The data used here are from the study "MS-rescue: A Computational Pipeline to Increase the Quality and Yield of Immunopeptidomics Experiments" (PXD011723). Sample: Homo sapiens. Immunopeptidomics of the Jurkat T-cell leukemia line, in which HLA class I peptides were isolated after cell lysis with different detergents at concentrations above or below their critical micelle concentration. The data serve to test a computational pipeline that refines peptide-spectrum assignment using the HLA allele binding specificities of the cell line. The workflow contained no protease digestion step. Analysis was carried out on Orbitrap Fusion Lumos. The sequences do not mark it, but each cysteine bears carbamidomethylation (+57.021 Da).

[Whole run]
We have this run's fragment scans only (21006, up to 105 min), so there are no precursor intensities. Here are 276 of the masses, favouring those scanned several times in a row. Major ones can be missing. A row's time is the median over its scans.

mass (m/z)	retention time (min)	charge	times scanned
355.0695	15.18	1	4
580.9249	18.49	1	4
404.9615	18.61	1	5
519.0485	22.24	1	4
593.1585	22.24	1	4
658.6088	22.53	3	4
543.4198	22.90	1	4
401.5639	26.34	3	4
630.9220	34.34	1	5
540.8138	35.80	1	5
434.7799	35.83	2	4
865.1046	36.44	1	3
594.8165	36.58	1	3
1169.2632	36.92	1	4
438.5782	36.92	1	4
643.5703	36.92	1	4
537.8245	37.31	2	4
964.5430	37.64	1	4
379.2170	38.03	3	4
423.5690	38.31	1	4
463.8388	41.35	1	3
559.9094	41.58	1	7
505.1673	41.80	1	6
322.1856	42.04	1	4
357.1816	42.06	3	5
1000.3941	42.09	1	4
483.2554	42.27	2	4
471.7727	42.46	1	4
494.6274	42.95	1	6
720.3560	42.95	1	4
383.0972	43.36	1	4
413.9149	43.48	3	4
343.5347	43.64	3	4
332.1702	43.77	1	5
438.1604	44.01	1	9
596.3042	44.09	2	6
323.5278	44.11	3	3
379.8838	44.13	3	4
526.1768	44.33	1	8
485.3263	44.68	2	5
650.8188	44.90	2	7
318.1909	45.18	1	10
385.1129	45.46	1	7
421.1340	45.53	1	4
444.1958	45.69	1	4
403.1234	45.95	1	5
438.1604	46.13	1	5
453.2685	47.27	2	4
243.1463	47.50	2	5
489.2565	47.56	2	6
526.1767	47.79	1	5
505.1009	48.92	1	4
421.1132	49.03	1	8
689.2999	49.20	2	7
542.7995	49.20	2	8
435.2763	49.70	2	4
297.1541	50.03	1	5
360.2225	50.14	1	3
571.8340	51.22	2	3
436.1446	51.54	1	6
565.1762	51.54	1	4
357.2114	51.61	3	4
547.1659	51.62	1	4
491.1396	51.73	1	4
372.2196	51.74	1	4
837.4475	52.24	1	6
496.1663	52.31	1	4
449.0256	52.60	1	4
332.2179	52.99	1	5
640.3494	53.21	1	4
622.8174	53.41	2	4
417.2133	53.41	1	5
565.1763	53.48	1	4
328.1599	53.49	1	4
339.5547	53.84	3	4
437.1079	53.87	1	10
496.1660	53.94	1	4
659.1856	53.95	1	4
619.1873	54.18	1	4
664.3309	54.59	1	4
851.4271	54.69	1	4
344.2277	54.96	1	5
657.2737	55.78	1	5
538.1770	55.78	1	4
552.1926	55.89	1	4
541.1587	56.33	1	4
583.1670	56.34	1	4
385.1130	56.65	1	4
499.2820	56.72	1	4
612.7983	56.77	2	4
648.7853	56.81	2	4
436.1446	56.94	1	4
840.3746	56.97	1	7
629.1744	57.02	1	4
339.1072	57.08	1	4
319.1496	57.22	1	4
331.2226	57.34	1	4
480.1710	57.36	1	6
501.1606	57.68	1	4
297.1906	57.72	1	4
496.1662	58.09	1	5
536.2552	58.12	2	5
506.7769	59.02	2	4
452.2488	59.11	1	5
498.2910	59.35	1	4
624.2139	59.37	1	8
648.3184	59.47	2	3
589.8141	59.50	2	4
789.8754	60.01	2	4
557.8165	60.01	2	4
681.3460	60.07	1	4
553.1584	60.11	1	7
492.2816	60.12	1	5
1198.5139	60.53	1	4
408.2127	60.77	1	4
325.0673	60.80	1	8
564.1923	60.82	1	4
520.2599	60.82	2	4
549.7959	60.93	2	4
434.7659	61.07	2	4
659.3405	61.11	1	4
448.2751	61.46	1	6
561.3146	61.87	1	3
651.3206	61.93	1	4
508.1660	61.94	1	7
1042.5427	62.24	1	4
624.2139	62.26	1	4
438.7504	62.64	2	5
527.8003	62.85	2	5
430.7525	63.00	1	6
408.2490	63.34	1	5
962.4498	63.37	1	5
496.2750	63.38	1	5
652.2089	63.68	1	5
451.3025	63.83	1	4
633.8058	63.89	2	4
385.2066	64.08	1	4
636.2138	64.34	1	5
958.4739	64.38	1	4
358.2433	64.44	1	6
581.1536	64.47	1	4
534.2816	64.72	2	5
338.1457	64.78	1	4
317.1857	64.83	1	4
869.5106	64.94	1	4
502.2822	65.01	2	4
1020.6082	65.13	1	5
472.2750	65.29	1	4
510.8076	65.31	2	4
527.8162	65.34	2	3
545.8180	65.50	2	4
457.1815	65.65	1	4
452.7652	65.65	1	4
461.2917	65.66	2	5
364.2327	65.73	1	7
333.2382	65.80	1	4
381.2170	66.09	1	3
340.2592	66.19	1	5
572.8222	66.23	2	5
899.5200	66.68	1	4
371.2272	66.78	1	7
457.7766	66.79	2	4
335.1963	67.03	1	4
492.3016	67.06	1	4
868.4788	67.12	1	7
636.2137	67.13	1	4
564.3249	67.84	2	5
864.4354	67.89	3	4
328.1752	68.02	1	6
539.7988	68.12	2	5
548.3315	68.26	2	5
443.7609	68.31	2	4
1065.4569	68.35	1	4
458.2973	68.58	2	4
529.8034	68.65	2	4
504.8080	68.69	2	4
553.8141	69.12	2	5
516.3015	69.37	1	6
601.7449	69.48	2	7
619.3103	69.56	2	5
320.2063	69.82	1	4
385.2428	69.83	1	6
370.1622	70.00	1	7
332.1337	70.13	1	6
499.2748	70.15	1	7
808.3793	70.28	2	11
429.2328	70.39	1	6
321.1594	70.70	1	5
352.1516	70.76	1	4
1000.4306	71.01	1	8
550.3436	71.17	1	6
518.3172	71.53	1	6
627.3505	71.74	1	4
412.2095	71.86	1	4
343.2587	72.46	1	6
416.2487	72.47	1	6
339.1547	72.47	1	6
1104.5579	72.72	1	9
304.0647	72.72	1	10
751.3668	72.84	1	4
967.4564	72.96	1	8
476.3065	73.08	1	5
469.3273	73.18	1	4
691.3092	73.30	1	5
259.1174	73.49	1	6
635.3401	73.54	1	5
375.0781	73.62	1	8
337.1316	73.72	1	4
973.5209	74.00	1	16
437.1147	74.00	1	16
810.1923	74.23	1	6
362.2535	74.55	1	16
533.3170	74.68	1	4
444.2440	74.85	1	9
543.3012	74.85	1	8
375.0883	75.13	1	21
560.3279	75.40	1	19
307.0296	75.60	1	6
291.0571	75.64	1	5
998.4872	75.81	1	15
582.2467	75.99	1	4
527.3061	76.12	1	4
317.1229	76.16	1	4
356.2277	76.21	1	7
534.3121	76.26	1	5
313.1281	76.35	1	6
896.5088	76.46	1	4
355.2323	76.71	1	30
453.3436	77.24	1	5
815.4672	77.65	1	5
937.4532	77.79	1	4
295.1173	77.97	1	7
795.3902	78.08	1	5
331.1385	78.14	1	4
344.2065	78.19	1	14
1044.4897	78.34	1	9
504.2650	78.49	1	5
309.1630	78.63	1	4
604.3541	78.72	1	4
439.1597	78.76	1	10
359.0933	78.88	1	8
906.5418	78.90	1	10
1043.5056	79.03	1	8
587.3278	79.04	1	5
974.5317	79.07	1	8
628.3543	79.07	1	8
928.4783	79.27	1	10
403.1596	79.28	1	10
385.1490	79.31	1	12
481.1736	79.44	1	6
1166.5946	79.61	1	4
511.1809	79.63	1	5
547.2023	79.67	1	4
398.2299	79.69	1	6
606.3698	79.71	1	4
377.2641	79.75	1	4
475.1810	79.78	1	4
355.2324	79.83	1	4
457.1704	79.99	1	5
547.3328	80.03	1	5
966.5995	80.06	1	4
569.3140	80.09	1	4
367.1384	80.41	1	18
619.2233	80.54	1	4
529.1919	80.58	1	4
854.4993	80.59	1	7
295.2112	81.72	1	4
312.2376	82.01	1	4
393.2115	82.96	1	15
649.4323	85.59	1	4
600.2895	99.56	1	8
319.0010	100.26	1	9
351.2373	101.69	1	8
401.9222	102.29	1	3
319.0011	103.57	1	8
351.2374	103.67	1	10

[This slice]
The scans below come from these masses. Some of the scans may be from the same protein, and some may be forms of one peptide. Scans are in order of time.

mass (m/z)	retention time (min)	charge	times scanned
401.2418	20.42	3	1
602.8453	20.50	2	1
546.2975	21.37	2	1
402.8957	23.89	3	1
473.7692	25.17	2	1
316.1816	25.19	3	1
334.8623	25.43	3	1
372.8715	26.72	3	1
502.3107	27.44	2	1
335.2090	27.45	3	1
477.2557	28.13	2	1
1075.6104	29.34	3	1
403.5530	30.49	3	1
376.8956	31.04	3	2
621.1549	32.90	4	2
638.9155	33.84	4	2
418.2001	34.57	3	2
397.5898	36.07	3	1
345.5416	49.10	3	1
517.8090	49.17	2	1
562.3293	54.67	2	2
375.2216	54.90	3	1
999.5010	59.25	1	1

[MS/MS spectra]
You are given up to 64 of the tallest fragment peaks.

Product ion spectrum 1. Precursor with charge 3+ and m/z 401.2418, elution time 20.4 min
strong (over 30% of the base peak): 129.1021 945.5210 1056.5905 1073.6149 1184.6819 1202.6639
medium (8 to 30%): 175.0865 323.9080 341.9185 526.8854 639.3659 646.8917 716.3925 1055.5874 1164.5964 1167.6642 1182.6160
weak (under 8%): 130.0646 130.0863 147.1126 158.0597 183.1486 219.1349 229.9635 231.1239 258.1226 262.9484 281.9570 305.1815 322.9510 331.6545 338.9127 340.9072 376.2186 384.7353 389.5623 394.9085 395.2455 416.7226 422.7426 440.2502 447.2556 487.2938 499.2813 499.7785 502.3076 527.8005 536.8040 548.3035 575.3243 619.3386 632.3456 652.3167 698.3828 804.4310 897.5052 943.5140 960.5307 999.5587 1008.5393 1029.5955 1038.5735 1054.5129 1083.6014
What each peak is: y1 at 147.11; y5 at 575.32; y6 at 632.35; y8 at 804.43; y9 at 960.53; y10 at 1073.61; y1-H2O at 129.10; y1-NH3 at 130.09; y10-NH3 at 1056.59; b10-NH3 at 1038.57
Hits:
  KLRATGGNRTK [0.99]
Source protein: Small ribosomal subunit protein uS11 (RPS14, P62263)

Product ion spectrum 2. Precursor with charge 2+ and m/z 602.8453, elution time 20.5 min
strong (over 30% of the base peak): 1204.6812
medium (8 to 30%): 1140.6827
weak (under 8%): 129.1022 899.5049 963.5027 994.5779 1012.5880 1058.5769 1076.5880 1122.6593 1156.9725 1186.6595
What each peak is: y9 at 963.50; y10 at 1076.59; b10 at 1058.58; y1-H2O at 129.10; y9-CH4SO at 899.50; y10-CH4SO at 1012.59; b10-CH4SO at 994.58; precursor at 1204.68
Hits:
  KLSSPRGGM(+15.99)KK [0.90]
Source protein: Large ribosomal subunit protein uL30 (RPL7, P18124)

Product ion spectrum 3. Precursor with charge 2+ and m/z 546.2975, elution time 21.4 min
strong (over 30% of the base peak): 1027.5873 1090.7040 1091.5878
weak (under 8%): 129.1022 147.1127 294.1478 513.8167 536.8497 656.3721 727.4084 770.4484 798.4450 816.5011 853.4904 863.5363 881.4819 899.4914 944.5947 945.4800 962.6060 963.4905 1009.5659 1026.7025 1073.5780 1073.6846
What each peak is: y1 at 147.11; y2 at 294.15; b5 at 656.37; b6 at 727.41; b7 at 798.45; b8 at 945.48; y1-H2O at 129.10; b8-CH4SO at 881.48; a7 at 770.45; precursor at 1091.59
Hits:
  RLKEEAAM(+15.99)K [0.90]
Source protein: Protein FAM162A (FAM162A, Q96A26)

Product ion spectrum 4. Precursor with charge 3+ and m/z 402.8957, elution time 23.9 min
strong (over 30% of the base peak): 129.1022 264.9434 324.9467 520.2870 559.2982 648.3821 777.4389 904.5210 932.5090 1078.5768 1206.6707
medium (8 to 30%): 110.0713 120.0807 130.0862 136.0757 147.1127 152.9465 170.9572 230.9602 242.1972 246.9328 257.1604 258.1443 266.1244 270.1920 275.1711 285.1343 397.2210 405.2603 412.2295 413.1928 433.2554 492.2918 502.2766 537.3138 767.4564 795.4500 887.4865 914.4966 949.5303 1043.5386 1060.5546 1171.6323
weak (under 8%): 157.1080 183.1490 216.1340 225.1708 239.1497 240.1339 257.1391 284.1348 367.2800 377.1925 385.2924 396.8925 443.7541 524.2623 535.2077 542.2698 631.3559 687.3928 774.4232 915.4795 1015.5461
What each peak is: y1 at 147.11; y2 at 275.17; y3 at 412.23; y4 at 559.30; y5 at 687.39; y6 at 774.42; b2 at 270.19; b3 at 433.26; b4 at 520.29; b5 at 648.38; b6 at 795.45; b7 at 932.51; y1-H2O at 129.10; y1-NH3 at 130.09; y2-H2O at 257.16; y2-NH3 at 258.14; y4-NH3 at 542.27; b4-H2O at 502.28; b5-NH3 at 631.36; b6-H2O at 777.44; b7-H2O at 914.50; b7-NH3 at 915.48; b8-NH3 at 1043.54; a2 at 242.20; a3 at 405.26; a4 at 492.29; a6 at 767.46; precursor-H2O^3 at 396.89; precursor-NH3^3 at 397.22; precursor at 1206.67; internal-SK at 216.13; internal-FH-CO at 257.14; internal-HQ at 266.12; internal-FH at 285.13; internal-FHQ at 413.19; immonium H at 110.07; immonium F at 120.08; immonium Y at 136.08
Hits:
  RIYSKFHQK [0.99]
Source protein: Protein MMS22-like (MMS22L, Q6ZRQ5)

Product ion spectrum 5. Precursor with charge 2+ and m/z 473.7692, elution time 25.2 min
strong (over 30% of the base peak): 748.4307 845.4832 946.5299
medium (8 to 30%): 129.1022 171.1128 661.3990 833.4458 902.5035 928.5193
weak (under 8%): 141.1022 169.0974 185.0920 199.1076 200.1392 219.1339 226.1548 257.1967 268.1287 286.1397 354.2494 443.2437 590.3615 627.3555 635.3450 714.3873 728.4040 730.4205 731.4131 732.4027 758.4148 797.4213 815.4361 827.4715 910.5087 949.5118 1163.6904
What each peak is: y2 at 219.13; y5 at 590.36; y6 at 661.40; y7 at 748.43; y8 at 845.48; b2 at 199.11; b3 at 286.14; b7 at 728.40; b8 at 815.44; y7-H2O at 730.42; y8-H2O at 827.47; b3-H2O at 268.13; b8-H2O at 797.42; a2 at 171.11; precursor at 946.53; internal-PS at 185.09; internal-PSASRK at 627.36
Hits:
  TPSASRKSL [0.99]
Source protein: Nucleoporin NUP188 (NUP188, Q5SRE5)

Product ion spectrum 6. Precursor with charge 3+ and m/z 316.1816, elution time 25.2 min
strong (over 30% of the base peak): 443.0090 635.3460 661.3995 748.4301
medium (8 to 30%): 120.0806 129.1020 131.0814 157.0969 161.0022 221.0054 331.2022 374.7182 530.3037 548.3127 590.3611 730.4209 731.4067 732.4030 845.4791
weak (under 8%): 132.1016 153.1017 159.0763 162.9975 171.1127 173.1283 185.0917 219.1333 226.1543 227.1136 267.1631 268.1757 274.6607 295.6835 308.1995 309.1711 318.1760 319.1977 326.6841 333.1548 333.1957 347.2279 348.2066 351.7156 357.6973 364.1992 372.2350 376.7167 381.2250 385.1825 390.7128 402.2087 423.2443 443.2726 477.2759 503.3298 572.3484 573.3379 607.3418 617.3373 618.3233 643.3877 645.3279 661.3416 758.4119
Same neutral mass as scan 5, at another charge and at about the same time. The peaks in common include that scan's y2, y5, y6, y7 and y8.
What each peak is: y1 at 132.10; y2 at 219.13; y3 at 347.23; y4 at 503.33; y5 at 590.36; y5^2 at 295.68; y6 at 661.40; y6^2 at 331.20; y7 at 748.43; y7^2 at 374.72; y8 at 845.48; y8^2 at 423.24; y5-H2O at 572.35; y5-NH3 at 573.34; y6-H2O at 643.39; y7-H2O at 730.42; y7-NH3 at 731.41; a2 at 171.11; internal-SA-CO at 131.08; internal-PS-CO at 157.10; internal-SA at 159.08; internal-PS at 185.09; internal-SRK at 372.24; internal-SASR at 402.21; internal-ASRK at 443.27
Hits:
  TPSASRKSL [0.99]
Source protein: Nucleoporin NUP188 (NUP188, Q5SRE5)

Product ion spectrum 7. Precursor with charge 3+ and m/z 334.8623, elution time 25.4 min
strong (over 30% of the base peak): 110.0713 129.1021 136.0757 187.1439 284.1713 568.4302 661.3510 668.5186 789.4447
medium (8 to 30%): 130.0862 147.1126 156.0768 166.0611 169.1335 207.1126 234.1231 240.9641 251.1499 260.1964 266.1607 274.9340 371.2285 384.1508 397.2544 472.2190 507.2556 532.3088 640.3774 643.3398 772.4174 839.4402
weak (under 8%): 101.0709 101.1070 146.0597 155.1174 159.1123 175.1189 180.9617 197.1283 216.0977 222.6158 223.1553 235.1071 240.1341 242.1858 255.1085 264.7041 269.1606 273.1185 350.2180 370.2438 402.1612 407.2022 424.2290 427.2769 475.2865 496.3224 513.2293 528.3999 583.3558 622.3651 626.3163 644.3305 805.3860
What each peak is: y1 at 147.11; y2 at 284.17; y3 at 397.25; y4 at 496.32; y5 at 583.36; y6 at 640.38; b5 at 507.26; y1-H2O at 129.10; y1-NH3 at 130.09; y2-H2O at 266.16; y6-H2O at 622.37; b8-NH3 at 839.44; a1 at 101.11; internal-VIH at 350.22; immonium H at 110.07; immonium Y at 136.08
Hits:
  KAYGSVIHK [0.99]
Source protein: Zinc finger and BTB domain-containing protein 17 (ZBTB17, Q13105)

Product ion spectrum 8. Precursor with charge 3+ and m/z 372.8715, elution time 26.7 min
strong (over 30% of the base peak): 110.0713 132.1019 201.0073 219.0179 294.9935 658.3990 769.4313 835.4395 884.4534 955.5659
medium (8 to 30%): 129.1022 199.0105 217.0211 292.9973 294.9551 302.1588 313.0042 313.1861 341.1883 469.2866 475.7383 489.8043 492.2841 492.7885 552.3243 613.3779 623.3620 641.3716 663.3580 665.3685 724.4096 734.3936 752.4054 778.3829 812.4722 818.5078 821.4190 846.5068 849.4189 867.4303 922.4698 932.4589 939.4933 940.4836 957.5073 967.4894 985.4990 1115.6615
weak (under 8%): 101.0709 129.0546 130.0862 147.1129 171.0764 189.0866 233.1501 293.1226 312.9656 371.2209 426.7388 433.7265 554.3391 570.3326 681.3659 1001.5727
What each peak is: y1 at 132.10; y2 at 233.15; b3 at 341.19; b4 at 469.29; b5 at 570.33; b6 at 641.37; b7 at 769.43; b8 at 884.45; b9 at 985.50; b5-H2O at 552.32; b6-H2O at 623.36; b7-NH3 at 752.41; b8-NH3 at 867.43; b8-H2O^2 at 433.73; b9-H2O at 967.49; a6 at 613.38; a9 at 957.51; internal-PRKTA at 554.34; immonium Q at 101.07
Hits:
  SPRKTAQDTL [0.99]
Source protein: RAS guanyl-releasing protein 1 (RASGRP1, O95267)

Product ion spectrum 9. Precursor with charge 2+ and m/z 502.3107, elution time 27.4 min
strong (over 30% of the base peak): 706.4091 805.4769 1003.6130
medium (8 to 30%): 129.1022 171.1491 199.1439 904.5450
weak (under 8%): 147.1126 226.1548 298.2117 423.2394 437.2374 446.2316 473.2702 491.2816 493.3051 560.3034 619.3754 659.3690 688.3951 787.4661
What each peak is: y1 at 147.11; y5 at 491.28; y6 at 619.38; y7 at 706.41; y8 at 805.48; y9 at 904.55; b2 at 199.14; b3 at 298.21; y1-H2O at 129.10; y5-H2O at 473.27; y7-H2O at 688.40; y8-H2O at 787.47; a2 at 171.15; precursor-H2O^2 at 493.31; precursor at 1003.61
Hits:
  VVVSKSGSLK [0.99]
Source protein: Nucleolar and coiled-body phosphoprotein 1 (NOLC1, Q14978)

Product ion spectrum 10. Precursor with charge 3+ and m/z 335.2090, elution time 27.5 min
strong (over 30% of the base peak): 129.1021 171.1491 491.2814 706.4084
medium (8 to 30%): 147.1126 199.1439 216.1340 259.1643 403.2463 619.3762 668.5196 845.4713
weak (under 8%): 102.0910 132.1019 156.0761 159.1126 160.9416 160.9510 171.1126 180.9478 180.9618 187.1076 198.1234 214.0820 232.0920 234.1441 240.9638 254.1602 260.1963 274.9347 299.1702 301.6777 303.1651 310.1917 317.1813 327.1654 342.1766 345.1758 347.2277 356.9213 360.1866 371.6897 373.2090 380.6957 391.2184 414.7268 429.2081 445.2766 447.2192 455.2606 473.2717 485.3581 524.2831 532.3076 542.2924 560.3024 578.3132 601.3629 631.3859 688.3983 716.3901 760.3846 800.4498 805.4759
Same neutral mass as scan 9, in a different charge state and at about the same time. Recurring here: scan 9's b2, y1, y5, y6, y7 and y8.
What each peak is: y1 at 147.11; y2 at 260.20; y3 at 347.23; y5 at 491.28; y6 at 619.38; y6^2 at 310.19; y7 at 706.41; y8 at 805.48; y8^2 at 403.25; b2 at 199.14; y1-H2O at 129.10; y5-H2O at 473.27; y6-H2O at 601.36; y6-NH3^2 at 301.68; y7-H2O at 688.40; a2 at 171.15; internal-VS-CO at 159.11; internal-VS at 187.11; internal-SK-H2O at 198.12; internal-SGS-H2O at 214.08; internal-SK at 216.13; internal-SGS at 232.09; internal-SKS at 303.17; internal-SGSL at 345.18; internal-SKSG at 360.19
Hits:
  VVVSKSGSLK [0.99]
Source protein: Nucleolar and coiled-body phosphoprotein 1 (NOLC1, Q14978)

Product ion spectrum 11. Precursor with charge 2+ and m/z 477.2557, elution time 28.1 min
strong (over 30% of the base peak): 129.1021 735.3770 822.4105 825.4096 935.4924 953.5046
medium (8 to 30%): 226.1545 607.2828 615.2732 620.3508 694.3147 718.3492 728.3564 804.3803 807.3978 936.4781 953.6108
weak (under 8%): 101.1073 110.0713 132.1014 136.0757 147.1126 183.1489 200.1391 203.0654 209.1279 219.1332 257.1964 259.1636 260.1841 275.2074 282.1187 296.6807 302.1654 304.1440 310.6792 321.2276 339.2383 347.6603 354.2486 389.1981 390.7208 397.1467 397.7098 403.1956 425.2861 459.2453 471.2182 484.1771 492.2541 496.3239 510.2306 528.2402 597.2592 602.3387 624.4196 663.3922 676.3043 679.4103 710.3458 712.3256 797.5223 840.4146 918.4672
What each peak is: y1 at 132.10; y4 at 471.22; y5 at 528.24; y6 at 615.27; y7 at 712.33; y8 at 825.41; b3 at 339.24; b6 at 620.35; b6^2 at 310.68; b8 at 822.41; y5-H2O at 510.23; y6-H2O at 597.26; y7-H2O at 694.31; y7-H2O^2 at 347.66; y8-H2O at 807.40; b3-H2O at 321.23; b6-H2O at 602.34; b6-NH3^2 at 302.17; b8-NH3^2 at 403.20; a1 at 101.11; precursor at 953.50; internal-SGH at 282.12; internal-GHSD at 397.15; immonium H at 110.07
Hits:
  KLPSGHSDL [0.65]
  KLPSGHDSL [0.30]
Two adjacent residues could be the other way round.
Source protein: Bile acid receptor (NR1H4, Q96RI1), if the peptide is right

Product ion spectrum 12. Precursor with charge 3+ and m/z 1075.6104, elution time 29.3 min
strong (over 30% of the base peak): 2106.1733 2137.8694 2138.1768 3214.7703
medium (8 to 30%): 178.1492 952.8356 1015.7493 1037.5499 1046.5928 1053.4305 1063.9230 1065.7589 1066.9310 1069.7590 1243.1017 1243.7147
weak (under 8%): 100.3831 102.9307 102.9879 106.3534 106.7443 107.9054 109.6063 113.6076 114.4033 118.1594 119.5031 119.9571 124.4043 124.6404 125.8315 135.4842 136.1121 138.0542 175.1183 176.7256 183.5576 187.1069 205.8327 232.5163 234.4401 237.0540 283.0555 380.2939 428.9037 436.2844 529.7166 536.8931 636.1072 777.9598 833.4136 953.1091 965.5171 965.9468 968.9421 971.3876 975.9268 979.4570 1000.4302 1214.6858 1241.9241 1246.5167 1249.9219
What each peak is: -
Hits: not identified

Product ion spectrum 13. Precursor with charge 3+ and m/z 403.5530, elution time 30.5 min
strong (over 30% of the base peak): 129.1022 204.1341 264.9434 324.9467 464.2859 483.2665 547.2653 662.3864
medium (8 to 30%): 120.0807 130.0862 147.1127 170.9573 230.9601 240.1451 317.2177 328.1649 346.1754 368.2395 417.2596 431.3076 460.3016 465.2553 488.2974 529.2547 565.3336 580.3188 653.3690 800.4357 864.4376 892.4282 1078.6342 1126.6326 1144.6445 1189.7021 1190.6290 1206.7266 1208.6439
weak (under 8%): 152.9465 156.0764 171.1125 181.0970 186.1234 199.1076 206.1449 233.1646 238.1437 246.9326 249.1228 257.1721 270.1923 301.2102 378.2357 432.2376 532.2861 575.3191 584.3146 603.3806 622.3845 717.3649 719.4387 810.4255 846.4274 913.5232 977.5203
What each peak is: y1 at 147.11; y2 at 204.13; y3 at 317.22; y4 at 464.29; y5 at 565.33; y6 at 662.39; b3 at 432.24; b4 at 547.27; b7 at 892.43; y1-H2O at 129.10; y1-NH3 at 130.09; y2-H2O at 186.12; b2-CH4SO at 240.15; b3-CH4SO at 368.24; b4-CH4SO at 483.27; b4-H2O at 529.25; b5-CH4SO at 580.32; a7 at 864.44; precursor at 1208.64; internal-PTF-H2O at 328.16; internal-PTF at 346.18; immonium F at 120.08
Hits:
  RM(+15.99)KDPTFLGK [0.99]
Source protein: Protein TASOR 2 (TASOR2, Q5VWN6)

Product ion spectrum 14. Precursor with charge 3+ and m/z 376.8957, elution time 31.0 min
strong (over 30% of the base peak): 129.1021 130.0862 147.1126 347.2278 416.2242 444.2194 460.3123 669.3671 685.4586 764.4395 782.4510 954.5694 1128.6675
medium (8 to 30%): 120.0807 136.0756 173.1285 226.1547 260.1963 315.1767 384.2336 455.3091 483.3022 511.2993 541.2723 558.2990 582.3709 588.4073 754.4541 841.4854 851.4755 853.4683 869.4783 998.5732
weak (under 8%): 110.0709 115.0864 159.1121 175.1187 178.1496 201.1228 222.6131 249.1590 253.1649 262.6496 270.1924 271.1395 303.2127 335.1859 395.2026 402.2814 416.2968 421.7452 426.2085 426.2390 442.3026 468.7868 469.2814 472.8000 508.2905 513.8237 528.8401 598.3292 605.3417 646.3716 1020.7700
What each peak is: y1 at 147.11; y2 at 260.20; y3 at 347.23; y4 at 460.31; y5 at 588.41; y6 at 685.46; b3 at 315.18; b4 at 444.22; b4^2 at 222.61; b5 at 541.27; b5^2 at 271.14; b6 at 669.37; b6^2 at 335.19; b7 at 782.45; b8 at 869.48; y1-H2O at 129.10; y1-NH3 at 130.09; y4-H2O at 442.30; b4-H2O at 426.21; b7-H2O at 764.44; b8-H2O at 851.48; b8-H2O^2 at 426.24; a4 at 416.22; a7 at 754.45; a8 at 841.49; precursor at 1128.67; internal-LS-CO at 173.13; internal-LS at 201.12; internal-PK at 226.15; internal-REPK at 511.30
Hits:
  GTREPKLSLK [0.99]
Source protein: PH and SEC7 domain-containing protein 4 (PSD4, Q8NDX1)

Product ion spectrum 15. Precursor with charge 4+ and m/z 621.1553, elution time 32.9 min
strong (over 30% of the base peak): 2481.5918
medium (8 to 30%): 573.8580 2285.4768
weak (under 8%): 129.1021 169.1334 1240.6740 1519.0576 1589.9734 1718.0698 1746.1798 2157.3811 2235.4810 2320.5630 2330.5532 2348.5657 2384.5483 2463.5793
What each peak is: y14 at 1589.97; y15 at 1718.07; y19 at 2157.38; y20 at 2285.48; y21 at 2384.55; b14 at 1519.06; b16 at 1746.18; b20 at 2235.48; b21 at 2348.57; b21-H2O at 2330.55; a2 at 169.13; a21 at 2320.56; precursor at 2481.59
Hits:
  PVKKLVVKGGKKKKQVLKFTLD [0.90]
Source protein: Large ribosomal subunit protein eL22 (RPL22, P35268)

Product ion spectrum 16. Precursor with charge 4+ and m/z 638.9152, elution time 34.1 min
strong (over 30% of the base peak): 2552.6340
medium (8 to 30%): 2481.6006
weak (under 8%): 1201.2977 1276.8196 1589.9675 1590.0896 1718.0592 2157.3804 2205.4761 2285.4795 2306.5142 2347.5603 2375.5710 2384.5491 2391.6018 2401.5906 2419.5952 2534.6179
Compared with scan 15, this peptide measures about 71.04 Da heavier. Shared peaks include that scan's y14, y15, y19, y20 and y21. Shifted by that mass: that scan's b14 to 1590.09 (b15 here), b20 to 2306.51 (b21 here), b21 to 2419.60 (b22 here).
What each peak is: y14 at 1589.97; y15 at 1718.06; y19 at 2157.38; y20 at 2285.48; y21 at 2384.55; y22 at 2481.60; b15 at 1590.09; b20 at 2205.48; b21 at 2306.51; b22 at 2419.60; b22-H2O at 2401.59; b22-H2O^2 at 1201.30; a22 at 2391.60; precursor^2 at 1276.82; precursor at 2552.63
Hits:
  APVKKLVVKGGKKKKQVLKFTLD [0.90]
Source protein: Large ribosomal subunit protein eL22 (RPL22, P35268)

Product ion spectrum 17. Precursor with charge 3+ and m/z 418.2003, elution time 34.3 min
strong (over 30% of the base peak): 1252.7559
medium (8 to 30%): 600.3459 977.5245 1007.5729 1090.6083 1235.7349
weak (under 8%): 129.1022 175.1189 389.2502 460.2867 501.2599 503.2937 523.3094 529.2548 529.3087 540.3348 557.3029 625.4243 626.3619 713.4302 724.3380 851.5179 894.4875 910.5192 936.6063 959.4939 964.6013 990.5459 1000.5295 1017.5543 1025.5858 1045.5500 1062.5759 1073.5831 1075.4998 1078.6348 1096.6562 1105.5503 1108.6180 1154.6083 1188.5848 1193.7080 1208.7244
What each peak is: -
Hits: no confident match
A peptide near this m/z would explain some peaks: RLRNLPTINR/3 at m/z 418.26, with y1 at 175.12; y4 at 503.29; b4 at 540.33; y5 at 600.35; y6 at 713.43; b7 at 851.52; b8 at 964.60; y9 at 1096.66

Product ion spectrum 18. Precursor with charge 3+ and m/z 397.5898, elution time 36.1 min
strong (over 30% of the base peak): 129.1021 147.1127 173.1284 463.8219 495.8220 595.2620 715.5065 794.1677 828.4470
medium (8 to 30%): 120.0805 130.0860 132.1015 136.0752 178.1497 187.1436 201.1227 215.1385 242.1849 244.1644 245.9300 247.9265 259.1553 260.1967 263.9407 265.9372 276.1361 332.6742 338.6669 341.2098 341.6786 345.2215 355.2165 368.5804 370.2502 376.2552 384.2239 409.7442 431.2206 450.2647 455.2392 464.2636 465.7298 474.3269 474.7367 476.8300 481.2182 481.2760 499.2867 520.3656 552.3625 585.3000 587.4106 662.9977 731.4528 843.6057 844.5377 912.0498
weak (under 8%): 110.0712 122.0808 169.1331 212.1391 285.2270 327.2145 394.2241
What each peak is: y1 at 147.11; y2 at 260.20; y3^2 at 187.14; y4 at 474.33; y5 at 587.41; y6 at 715.51; y7 at 843.61; y8^2 at 495.82; y9^2 at 552.36; y9^3 at 368.58; b2 at 201.12; b7^2 at 409.74; y1-H2O at 129.10; y1-NH3 at 130.09; y2-H2O at 242.18; y8-CH4SO^2 at 463.82; y9-CH4SO^2 at 520.37; a2 at 173.13; precursor-CH4SO^3 at 376.26
Hits:
  SLM(+15.99)KKITLLK [0.99]
Source protein: Serine/threonine-protein kinase PLK1 (PLK1, P53350)

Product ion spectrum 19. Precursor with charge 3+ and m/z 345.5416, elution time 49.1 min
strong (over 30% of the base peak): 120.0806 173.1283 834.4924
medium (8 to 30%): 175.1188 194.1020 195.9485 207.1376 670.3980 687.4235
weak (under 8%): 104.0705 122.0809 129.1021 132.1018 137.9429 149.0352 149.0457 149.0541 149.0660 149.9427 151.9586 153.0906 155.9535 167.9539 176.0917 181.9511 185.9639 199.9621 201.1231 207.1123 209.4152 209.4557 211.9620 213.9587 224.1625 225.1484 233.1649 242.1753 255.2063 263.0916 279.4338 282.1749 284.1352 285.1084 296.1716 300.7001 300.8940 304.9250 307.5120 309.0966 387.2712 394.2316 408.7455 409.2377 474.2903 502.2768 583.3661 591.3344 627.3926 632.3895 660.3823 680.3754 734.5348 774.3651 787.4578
What each peak is: y1 at 175.12; y3 at 387.27; y5^2 at 300.70; y6 at 687.42; y7 at 834.49; y8^2 at 474.29; b2 at 201.12; y5-NH3 at 583.37; y6-NH3 at 670.40; y7-H2O^2 at 408.75; y7-NH3^2 at 409.24; a2 at 173.13; immonium F at 120.08
Hits:
  SLFSGRLVR [0.99]
Source protein: Lon protease homolog 2, peroxisomal (LONP2, Q86WA8)

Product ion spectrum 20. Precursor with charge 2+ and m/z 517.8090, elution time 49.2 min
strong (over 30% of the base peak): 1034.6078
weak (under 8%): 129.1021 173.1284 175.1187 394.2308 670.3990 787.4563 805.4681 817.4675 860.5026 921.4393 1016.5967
What each peak is: y1 at 175.12; b8 at 860.50; y6-NH3 at 670.40; y7-NH3 at 817.47; a2 at 173.13; precursor at 1034.61
Hits:
  SLFSGRLVR [0.60]
Source protein: Lon protease homolog 2, peroxisomal (LONP2, Q86WA8), if the peptide is right

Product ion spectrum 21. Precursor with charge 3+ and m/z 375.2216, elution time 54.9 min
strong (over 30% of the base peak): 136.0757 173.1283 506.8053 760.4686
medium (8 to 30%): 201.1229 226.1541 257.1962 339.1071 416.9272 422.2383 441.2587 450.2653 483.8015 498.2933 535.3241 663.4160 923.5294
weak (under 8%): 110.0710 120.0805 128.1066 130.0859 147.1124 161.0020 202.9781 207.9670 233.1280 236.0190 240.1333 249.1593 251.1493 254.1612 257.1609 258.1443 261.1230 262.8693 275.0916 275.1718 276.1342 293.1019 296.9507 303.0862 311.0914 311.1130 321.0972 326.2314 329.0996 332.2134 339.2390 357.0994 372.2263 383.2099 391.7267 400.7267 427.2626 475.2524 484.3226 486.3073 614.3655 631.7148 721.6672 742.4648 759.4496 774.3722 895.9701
What each peak is: y1 at 147.11; y2 at 275.17; y3 at 422.24; y4 at 535.32; y5 at 663.42; y5^2 at 332.21; y6 at 760.47; y6^3 at 254.16; y7 at 923.53; b2 at 201.12; y1-NH3 at 130.09; y2-H2O at 257.16; y2-NH3 at 258.14; y6-NH3^2 at 372.23; a2 at 173.13; internal-PK at 226.15; internal-YP-CO at 233.13; internal-YP at 261.12; internal-FQ at 276.13; internal-PKL at 339.24; internal-PKLF at 486.31; internal-PKLFQ at 614.37; immonium F at 120.08; immonium Y at 136.08
Hits:
  SLYPKLFQK [0.99]
Source protein: RNA polymerase II-associated protein 3 (RPAP3, Q9H6T3)

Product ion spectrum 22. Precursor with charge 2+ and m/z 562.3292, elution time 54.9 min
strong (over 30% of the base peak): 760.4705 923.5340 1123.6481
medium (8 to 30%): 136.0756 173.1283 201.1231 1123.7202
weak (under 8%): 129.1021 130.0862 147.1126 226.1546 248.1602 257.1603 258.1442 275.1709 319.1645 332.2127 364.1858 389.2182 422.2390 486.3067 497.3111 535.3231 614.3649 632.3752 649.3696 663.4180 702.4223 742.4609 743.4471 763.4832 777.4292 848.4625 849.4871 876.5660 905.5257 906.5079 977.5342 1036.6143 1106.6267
Same neutral mass as scan 21, at another charge and at about the same time. Shared peaks include that scan's y1, y2, y3, y4, y5, y5^2, y6 and y7.
What each peak is: y1 at 147.11; y2 at 275.17; y3 at 422.24; y4 at 535.32; y5 at 663.42; y5^2 at 332.21; y6 at 760.47; y7 at 923.53; y8 at 1036.61; b2 at 201.12; b3 at 364.19; b6 at 702.42; b7 at 849.49; y1-H2O at 129.10; y1-NH3 at 130.09; y2-H2O at 257.16; y2-NH3 at 258.14; y6-NH3 at 743.45; y7-NH3 at 906.51; a2 at 173.13; precursor at 1123.65; internal-PK at 226.15; internal-YPK at 389.22; internal-PKLF at 486.31; internal-PKLFQ at 614.36; immonium Y at 136.08
Hits:
  SLYPKLFQK [0.99]
Source protein: RNA polymerase II-associated protein 3 (RPAP3, Q9H6T3)

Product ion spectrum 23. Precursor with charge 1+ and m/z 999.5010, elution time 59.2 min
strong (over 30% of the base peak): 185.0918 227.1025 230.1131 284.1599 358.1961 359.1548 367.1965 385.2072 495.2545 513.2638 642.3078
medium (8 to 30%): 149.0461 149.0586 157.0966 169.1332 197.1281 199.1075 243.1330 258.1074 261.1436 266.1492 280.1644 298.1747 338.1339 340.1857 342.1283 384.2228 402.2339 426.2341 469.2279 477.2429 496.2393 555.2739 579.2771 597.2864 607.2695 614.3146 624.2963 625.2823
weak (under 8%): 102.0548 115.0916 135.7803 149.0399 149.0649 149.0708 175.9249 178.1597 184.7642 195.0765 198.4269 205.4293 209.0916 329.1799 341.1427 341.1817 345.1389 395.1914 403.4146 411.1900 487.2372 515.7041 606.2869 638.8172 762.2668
What each peak is: y2 at 261.14; y3 at 358.20; y4 at 487.24; b2 at 185.09; b3 at 284.16; b4 at 385.21; b5 at 513.26; b6 at 642.31; y2-H2O at 243.13; y3-H2O at 340.19; y4-H2O at 469.23; y5-H2O at 597.29; b4-H2O at 367.20; b5-H2O at 495.25; b5-NH3 at 496.24; b6-H2O at 624.30; b6-NH3 at 625.28; a2 at 157.10; a6 at 614.31; internal-PV-CO at 169.13; internal-PV at 197.13; internal-EP-CO at 199.11; internal-EP-H2O at 209.09; internal-EP at 227.10; internal-TQ at 230.11; internal-QE at 258.11; internal-PVT-H2O at 280.16; internal-PVT at 298.17; internal-VTQ at 329.18; internal-TQE-H2O at 341.14; internal-TQE at 359.15; internal-PVTQ at 426.23; internal-PVTQE at 555.27; immonium E at 102.05
Hits:
  SPVTQEPEL [0.99]
Source protein: Pogo transposable element with ZNF domain (POGZ, Q7Z3K3)

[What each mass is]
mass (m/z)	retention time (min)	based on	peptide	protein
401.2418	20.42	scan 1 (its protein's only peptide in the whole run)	KLRATGGNRTK	RPS14 (rests on one peptide)
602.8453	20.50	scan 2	KLSSPRGGM(+15.99)KK	RPL7
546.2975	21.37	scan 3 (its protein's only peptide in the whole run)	RLKEEAAM(+15.99)K	FAM162A (rests on one peptide)
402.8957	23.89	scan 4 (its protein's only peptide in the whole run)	RIYSKFHQK	MMS22L (rests on one peptide)
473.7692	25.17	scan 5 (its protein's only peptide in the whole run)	TPSASRKSL	NUP188 (rests on one peptide)
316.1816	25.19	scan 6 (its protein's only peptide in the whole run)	TPSASRKSL	NUP188 (rests on one peptide)
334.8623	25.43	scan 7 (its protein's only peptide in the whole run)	KAYGSVIHK	ZBTB17 (rests on one peptide)
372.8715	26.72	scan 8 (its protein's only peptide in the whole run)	SPRKTAQDTL	RASGRP1 (rests on one peptide)
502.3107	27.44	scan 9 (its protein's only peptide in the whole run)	VVVSKSGSLK	NOLC1 (rests on one peptide)
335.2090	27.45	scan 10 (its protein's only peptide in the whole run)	VVVSKSGSLK	NOLC1 (rests on one peptide)
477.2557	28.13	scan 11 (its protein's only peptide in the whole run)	KLPSGHSDL (uncertain)	NR1H4, if the peptide is right (rests on one peptide)
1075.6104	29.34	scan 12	unknown	-
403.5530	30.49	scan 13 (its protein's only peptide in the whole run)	RM(+15.99)KDPTFLGK	TASOR2 (rests on one peptide)
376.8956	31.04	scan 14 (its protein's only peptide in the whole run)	GTREPKLSLK	PSD4 (rests on one peptide)
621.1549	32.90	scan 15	PVKKLVVKGGKKKKQVLKFTLD	RPL22
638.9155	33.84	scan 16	APVKKLVVKGGKKKKQVLKFTLD	RPL22
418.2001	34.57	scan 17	unknown	-
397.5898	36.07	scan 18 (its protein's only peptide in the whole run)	SLM(+15.99)KKITLLK	PLK1 (rests on one peptide)
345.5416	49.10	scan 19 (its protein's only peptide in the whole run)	SLFSGRLVR	LONP2 (rests on one peptide)
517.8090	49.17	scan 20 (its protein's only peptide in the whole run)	SLFSGRLVR (uncertain)	LONP2, if the peptide is right (rests on one peptide)
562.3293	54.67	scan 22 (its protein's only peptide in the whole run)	SLYPKLFQK	RPAP3 (rests on one peptide)
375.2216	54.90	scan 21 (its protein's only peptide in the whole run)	SLYPKLFQK	RPAP3 (rests on one peptide)
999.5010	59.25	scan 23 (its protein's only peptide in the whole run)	SPVTQEPEL	POGZ (rests on one peptide)

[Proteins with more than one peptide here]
- Scans 15 and 16: 2 peptides of Large ribosomal subunit protein eL22 (RPL22, P35268). These scans cover residues 2-24 of its 128 residues.